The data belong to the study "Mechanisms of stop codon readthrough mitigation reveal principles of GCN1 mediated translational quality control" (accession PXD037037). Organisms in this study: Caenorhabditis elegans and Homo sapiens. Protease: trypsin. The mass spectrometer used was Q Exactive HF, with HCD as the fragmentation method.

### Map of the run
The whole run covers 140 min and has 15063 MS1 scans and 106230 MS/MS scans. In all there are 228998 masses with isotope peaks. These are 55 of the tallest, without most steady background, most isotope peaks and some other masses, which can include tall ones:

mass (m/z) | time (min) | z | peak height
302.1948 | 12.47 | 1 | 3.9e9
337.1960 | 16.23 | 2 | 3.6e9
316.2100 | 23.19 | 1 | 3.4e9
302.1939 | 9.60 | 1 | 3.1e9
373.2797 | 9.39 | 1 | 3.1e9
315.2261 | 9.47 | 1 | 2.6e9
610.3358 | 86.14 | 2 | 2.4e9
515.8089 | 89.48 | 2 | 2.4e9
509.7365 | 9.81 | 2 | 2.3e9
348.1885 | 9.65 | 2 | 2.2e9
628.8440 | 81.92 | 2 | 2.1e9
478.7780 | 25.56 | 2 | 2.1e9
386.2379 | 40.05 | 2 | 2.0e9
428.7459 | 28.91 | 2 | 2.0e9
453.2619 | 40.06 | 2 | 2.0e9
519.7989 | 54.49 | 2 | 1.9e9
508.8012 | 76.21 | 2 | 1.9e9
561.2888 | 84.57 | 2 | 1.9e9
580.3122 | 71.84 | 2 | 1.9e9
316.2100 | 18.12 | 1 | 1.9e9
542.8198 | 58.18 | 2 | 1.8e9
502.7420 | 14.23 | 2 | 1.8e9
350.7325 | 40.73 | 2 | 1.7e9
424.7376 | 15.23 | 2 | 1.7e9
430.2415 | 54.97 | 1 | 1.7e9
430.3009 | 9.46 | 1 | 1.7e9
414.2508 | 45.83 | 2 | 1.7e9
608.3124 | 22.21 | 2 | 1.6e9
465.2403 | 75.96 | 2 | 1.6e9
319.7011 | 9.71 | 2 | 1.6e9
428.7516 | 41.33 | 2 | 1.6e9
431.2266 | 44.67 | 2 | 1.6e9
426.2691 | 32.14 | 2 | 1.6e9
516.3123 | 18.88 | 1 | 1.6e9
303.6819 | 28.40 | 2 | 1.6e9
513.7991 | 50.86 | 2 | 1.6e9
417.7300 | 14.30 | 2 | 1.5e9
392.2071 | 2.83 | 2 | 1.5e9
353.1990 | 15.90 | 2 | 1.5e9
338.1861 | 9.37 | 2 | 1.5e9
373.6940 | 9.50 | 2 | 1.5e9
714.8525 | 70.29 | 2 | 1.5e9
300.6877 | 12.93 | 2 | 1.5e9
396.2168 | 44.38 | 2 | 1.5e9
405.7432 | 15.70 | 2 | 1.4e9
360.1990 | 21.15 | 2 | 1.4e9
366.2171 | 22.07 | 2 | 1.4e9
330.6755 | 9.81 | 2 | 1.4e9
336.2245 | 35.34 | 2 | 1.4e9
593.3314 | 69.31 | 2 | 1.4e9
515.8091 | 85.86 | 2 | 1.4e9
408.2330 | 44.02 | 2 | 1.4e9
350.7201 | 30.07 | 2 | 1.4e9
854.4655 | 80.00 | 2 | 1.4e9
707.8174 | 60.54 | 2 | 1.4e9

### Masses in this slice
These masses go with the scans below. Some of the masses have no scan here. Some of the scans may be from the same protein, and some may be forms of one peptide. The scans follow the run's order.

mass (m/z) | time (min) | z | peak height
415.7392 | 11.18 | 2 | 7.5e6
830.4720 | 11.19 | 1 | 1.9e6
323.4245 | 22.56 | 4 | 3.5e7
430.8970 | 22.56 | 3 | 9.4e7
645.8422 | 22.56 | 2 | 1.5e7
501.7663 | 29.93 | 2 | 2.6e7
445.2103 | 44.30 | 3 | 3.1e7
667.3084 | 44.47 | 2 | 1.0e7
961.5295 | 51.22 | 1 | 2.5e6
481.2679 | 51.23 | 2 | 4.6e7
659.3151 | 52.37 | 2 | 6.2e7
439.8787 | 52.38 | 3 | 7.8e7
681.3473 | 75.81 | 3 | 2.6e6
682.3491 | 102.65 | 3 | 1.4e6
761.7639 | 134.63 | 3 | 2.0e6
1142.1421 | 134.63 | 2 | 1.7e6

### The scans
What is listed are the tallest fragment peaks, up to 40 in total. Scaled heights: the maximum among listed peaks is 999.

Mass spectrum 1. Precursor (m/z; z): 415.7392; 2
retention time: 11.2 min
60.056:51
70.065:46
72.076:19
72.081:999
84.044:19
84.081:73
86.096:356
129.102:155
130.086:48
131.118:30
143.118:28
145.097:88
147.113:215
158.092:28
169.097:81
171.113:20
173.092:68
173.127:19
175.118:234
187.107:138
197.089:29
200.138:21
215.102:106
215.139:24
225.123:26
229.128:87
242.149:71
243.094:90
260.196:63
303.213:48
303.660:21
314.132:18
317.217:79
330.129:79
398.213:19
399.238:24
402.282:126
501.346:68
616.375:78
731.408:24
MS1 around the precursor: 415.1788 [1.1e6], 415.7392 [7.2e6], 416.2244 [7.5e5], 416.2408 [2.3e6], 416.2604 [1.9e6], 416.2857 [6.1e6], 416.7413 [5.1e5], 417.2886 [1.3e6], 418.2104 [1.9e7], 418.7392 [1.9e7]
Assignments: 175.12: y(1), 303.21: y(2), 402.28: y(3), 501.35: y(4), 616.38: y(5), 731.41: y(6), 215.10: b(2), 330.13: b(3), 158.09: y(1)-17, 197.09: b(2)-18, 187.11: a(2), 72.08: immonium V, 84.08: immonium K-17
Matches:
#1 VDDVVKR [99%]
From: Small ribosomal subunit protein uS15m (MRPS15, P82914, Homo sapiens)

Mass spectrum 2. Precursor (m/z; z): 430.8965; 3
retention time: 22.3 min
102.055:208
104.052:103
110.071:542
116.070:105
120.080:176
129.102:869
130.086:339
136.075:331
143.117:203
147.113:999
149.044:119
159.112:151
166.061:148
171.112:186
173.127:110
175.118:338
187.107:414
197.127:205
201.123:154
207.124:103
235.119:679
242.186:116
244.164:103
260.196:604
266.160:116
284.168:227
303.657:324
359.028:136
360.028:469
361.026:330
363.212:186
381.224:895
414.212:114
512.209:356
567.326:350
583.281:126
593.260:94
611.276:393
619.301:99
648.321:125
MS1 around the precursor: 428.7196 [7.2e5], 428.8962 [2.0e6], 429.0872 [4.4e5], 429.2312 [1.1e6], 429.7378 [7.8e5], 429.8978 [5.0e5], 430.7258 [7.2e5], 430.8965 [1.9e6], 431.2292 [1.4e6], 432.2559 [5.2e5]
Assignments: 147.11: y(1), 284.17: y(2), 381.22: y(3), 567.33: y(5), 512.21: b(5), 611.28: b(6), 129.10: y(1)-18, 130.09: y(1)-17, 266.16: y(2)-18, 363.21: y(3)-18, 583.28: a(6), 102.06: immonium E, 110.07: immonium H
Matches:
#1 TSHGEVISVPHK [99%]
From: Metaxin-1 (MTX1, Q13505, Homo sapiens)

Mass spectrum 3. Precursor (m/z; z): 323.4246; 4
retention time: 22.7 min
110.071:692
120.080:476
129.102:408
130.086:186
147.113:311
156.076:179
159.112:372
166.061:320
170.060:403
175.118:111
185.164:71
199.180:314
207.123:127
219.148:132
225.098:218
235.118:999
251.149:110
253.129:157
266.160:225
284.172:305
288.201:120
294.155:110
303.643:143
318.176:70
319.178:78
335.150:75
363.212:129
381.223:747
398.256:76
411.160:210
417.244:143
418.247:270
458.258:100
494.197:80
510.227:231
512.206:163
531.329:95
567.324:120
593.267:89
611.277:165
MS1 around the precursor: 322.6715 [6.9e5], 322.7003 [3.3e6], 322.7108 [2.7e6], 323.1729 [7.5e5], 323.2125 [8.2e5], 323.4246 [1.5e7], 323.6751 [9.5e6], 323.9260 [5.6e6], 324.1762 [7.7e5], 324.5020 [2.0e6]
The same neutral mass as scan 2, in a different charge state and at about the same time. Shared peaks include that scan's b(5), b(6), y(1), y(2), y(3) and y(5).
Assignments: 147.11: y(1), 284.17: y(2), 381.22: y(3), 567.32: y(5), 512.21: b(5), 611.28: b(6), 129.10: y(1)-18, 130.09: y(1)-17, 266.16: y(2)-18, 363.21: y(3)-18, 494.20: b(5)-18, 593.27: b(6)-18, 411.16: int SHGE, 110.07: immonium H
Matches:
#1 TSHGEVISVPHK [99%]
From: Metaxin-1 (MTX1, Q13505, Homo sapiens)

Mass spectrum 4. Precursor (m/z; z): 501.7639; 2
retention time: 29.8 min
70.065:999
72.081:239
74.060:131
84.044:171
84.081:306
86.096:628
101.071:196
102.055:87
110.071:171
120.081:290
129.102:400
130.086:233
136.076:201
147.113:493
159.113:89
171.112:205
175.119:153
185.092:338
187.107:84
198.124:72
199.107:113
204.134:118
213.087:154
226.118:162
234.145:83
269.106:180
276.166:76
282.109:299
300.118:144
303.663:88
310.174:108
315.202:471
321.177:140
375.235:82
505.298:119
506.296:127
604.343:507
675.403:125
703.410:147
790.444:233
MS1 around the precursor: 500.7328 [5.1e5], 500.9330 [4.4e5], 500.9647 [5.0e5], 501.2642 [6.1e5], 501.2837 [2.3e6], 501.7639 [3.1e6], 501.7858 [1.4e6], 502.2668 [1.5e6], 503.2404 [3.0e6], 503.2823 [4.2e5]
Assignments: 175.12: y(1), 276.17: y(2), 375.24: y(3), 604.34: y(5), 703.41: y(6), 790.44: y(7), 213.09: b(2), 300.12: b(3), 282.11: b(3)-18, 185.09: a(2), 70.07: immonium P, 72.08: immonium V, 74.06: immonium T, 84.04: immonium Q-17, 101.07: immonium Q
Matches:
#1 DPSVTQVTR [99%]
From: Secretory carrier-associated membrane protein 1 (SCAMP1, O15126, Homo sapiens)

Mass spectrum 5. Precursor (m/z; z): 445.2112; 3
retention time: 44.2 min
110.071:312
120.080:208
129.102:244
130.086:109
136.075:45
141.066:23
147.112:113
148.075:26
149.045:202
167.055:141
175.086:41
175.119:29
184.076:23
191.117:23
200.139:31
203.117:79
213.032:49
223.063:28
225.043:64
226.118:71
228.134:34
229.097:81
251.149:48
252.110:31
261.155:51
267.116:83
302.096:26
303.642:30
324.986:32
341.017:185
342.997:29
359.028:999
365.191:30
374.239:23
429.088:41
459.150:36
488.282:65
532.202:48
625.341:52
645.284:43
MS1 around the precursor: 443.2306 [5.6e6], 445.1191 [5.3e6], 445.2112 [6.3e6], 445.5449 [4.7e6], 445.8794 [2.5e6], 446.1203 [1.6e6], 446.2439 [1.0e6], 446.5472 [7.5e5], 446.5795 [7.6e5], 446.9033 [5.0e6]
Assignments: 147.11: y(1), 261.16: y(2), 374.24: y(3), 488.28: y(4), 625.34: y(5), 129.10: y(1)-18, 130.09: y(1)-17, 532.20: b(5)-64, 645.28: b(6)-64, 267.12: a(2), 302.10: int ADD, 365.19: int LHN, 110.07: immonium H, 120.08: immonium F
Matches:
#1 M(+15.99)FADDLHNLNK [99%]
From: Large ribosomal subunit protein mL51 (MRPL51, Q4U2R6, Homo sapiens)

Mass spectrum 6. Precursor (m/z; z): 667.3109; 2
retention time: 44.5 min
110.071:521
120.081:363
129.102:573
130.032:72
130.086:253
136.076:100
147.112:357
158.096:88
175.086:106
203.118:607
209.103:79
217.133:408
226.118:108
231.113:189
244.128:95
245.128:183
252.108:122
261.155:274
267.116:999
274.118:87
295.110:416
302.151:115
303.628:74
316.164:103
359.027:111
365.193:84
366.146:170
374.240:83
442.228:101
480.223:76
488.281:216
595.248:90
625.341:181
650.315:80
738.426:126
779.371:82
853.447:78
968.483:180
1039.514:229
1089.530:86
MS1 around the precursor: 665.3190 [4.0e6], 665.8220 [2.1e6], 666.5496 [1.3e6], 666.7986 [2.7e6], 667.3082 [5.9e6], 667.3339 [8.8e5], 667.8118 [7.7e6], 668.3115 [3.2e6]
Same neutral mass as scan 5, in a different charge state and at about the same time. The peaks in common include scan 5's y(1), y(2), y(3), y(4) and y(5).
Assignments: 147.11: y(1), 261.16: y(2), 374.24: y(3), 488.28: y(4), 625.34: y(5), 738.43: y(6), 853.45: y(7), 968.48: y(8), 1039.51: y(9), 295.11: b(2), 366.15: b(3), 129.10: y(1)-18, 130.09: y(1)-17, 244.13: y(2)-17, 231.11: b(2)-64, 302.15: b(3)-64, 267.12: a(2), 252.11: int HN, 365.19: int LHN, 110.07: immonium H, 120.08: immonium F
Matches:
#1 M(+15.99)FADDLHNLNK [99%]
From: Large ribosomal subunit protein mL51 (MRPL51, Q4U2R6, Homo sapiens)

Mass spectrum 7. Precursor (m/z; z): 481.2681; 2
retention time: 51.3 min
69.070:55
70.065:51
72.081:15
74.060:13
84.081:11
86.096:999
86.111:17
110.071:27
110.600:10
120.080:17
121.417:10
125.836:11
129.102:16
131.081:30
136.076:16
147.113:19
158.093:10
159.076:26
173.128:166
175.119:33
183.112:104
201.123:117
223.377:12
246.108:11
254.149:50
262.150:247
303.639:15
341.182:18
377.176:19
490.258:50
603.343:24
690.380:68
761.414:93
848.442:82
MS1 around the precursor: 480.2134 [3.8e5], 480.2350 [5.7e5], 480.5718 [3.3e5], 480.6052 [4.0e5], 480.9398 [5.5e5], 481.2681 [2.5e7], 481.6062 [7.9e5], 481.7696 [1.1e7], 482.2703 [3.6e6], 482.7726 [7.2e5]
Assignments: 175.12: y(1), 262.15: y(2), 377.18: y(3), 490.26: y(4), 603.34: y(5), 690.38: y(6), 761.41: y(7), 848.44: y(8), 201.12: b(2), 158.09: y(1)-17, 183.11: b(2)-18, 254.15: b(3)-18, 341.18: b(4)-18, 173.13: a(2), 131.08: int SA-28, 159.08: int SA, 246.11: int SAS, 86.10: immonium L/I
Matches:
#1 ISASLLDSR [99%]
From: ER membrane protein complex subunit 8 (EMC8, O43402, Homo sapiens)

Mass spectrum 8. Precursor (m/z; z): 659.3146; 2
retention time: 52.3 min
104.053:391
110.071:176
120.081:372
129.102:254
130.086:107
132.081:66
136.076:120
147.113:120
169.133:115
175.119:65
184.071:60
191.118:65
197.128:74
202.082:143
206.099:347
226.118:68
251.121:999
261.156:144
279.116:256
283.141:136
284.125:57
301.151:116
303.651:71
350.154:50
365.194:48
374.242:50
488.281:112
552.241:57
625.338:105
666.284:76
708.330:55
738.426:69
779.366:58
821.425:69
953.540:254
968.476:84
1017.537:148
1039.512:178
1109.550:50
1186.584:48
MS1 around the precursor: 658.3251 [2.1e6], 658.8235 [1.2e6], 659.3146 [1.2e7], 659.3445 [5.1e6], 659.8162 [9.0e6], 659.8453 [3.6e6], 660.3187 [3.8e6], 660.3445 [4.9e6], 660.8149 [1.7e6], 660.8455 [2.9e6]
Against scan 6, this peptide measures about 15.99 Da lighter. The peaks in common include that scan's y(1), y(2), y(3), y(4), y(5), y(6), y(8) and y(9). Moved by the same mass: that scan's b(2) to 279.12, b(3) to 350.15.
Assignments: 147.11: y(1), 261.16: y(2), 374.24: y(3), 488.28: y(4), 625.34: y(5), 738.43: y(6), 968.48: y(8), 1039.51: y(9), 1186.58: y(10), 279.12: b(2), 350.15: b(3), 129.10: y(1)-18, 130.09: y(1)-17, 251.12: a(2), 365.19: int LHN, 104.05: immonium M, 110.07: immonium H, 120.08: immonium F
Matches:
#1 MFADDLHNLNK [99%]
From: Large ribosomal subunit protein mL51 (MRPL51, Q4U2R6, Homo sapiens)

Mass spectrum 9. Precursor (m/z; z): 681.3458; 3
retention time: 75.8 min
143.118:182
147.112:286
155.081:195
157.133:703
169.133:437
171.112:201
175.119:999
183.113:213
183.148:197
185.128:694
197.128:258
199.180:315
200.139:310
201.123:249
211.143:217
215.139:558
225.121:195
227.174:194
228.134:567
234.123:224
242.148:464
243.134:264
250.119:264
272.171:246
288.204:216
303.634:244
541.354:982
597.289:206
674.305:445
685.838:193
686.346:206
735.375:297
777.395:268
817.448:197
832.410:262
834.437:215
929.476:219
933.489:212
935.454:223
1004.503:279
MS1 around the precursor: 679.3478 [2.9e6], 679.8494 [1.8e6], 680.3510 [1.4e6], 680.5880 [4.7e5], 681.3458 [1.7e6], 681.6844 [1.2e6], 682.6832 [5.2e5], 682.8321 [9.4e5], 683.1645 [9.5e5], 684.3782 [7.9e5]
Assignments: 175.12: y(1), 541.35: y(4), 685.84: y(13)^2, 735.38: y(14)^2, 929.48: y(17)^2, 185.13: b(2), 157.13: a(2)
Matches:
#1 ALLQM(+15.99)VEAAGAAEDDPLRR [90%]
From: Anion exchange protein 2 (SLC4A2, P04920, Homo sapiens)

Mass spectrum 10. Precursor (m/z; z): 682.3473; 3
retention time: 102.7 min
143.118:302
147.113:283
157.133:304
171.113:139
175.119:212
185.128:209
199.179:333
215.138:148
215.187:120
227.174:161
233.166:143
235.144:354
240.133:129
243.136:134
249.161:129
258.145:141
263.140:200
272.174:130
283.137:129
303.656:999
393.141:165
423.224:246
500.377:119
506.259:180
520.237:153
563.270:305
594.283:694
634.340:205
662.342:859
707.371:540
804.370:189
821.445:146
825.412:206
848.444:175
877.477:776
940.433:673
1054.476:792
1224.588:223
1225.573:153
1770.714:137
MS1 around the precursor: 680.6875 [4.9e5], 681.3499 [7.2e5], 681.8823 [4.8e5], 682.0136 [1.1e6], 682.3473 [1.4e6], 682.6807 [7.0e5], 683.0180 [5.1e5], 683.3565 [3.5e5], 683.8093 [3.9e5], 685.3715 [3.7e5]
Assignments: 147.11: y(1), 423.22: y(3), 594.28: y(5), 707.37: y(6), 877.48: y(8), 506.26: b(4), 563.27: b(5), 662.34: b(6), 825.41: b(7), 940.43: b(8), 1054.48: b(9), 1224.59: b(11), 258.15: y(2)-18, 520.24: y(4)-17, 143.12: int IG-28, 171.11: int IG, 199.18: int IL-28, 227.17: int IL, 235.14: int VY-28, 263.14: int VY, 393.14: int YDN
Matches:
#1 RAMFGVYDNIGILGNFEK picked at isotope +1 [99%]
From: Large ribosomal subunit protein mL51 (MRPL51, Q4U2R6, Homo sapiens)

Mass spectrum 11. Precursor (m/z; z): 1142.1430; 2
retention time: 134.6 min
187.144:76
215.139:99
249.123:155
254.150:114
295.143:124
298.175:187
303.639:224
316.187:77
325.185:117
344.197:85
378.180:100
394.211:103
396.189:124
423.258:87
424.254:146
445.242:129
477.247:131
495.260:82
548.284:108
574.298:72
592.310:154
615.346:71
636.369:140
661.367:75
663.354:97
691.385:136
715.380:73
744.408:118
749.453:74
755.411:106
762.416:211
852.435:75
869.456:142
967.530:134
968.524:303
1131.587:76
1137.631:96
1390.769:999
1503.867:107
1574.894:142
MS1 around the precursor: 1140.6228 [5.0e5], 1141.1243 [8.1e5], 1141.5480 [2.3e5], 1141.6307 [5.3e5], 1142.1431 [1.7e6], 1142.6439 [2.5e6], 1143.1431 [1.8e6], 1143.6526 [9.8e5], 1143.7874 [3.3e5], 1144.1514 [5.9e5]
Assignments: 423.26: y(3), 636.37: y(5), 749.45: y(6), 967.53: y(8), 1137.63: y(10), 1390.77: y(13), 1503.87: y(14), 1574.89: y(15), 215.14: b(2), 316.19: b(3), 298.18: b(3)-18, 445.24: b(4)-18, 592.31: b(5)-18, 691.39: b(6)-18, 762.42: b(7)-18, 187.14: a(2), 249.12: int TF, 254.15: int PGV, 295.14: int FF, 325.19: int PGVA, 378.18: int TFF-18, 394.21: int FFV, 396.19: int TFF, 424.25: int PGVAV, 495.26: int TFFV
Matches:
#1 TLTFFVALPGVAVSMLNVYLK [99%]
From: Cytochrome c oxidase subunit 6A1, mitochondrial (COX6A1, P12074, Homo sapiens)

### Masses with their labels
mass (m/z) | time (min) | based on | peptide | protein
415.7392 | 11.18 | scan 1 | VDDVVKR | MRPS15
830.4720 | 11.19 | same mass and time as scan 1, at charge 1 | VDDVVKR | MRPS15
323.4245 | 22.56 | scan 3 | TSHGEVISVPHK | MTX1
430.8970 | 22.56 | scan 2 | TSHGEVISVPHK | MTX1
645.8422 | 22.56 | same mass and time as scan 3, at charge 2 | TSHGEVISVPHK | MTX1
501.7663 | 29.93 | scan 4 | DPSVTQVTR | SCAMP1
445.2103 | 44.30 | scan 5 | M(+15.99)FADDLHNLNK | MRPL51
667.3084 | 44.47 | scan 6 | M(+15.99)FADDLHNLNK | MRPL51
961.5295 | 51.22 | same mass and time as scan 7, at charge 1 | ISASLLDSR | EMC8
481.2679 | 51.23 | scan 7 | ISASLLDSR | EMC8
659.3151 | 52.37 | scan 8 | MFADDLHNLNK | MRPL51
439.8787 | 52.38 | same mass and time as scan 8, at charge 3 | MFADDLHNLNK | MRPL51
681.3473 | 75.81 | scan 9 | ALLQM(+15.99)VEAAGAAEDDPLRR | SLC4A2
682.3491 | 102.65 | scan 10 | RAMFGVYDNIGILGNFEK picked at isotope +1 | MRPL51
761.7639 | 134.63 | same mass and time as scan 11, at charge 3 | TLTFFVALPGVAVSMLNVYLK | COX6A1
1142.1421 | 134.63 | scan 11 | TLTFFVALPGVAVSMLNVYLK | COX6A1

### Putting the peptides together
- Scans 5, 6, 8 and 10: 2 peptides of Large ribosomal subunit protein mL51 (MRPL51, Q4U2R6, Homo sapiens). These scans cover residues 51-68 and 102-112 of its 128 residues.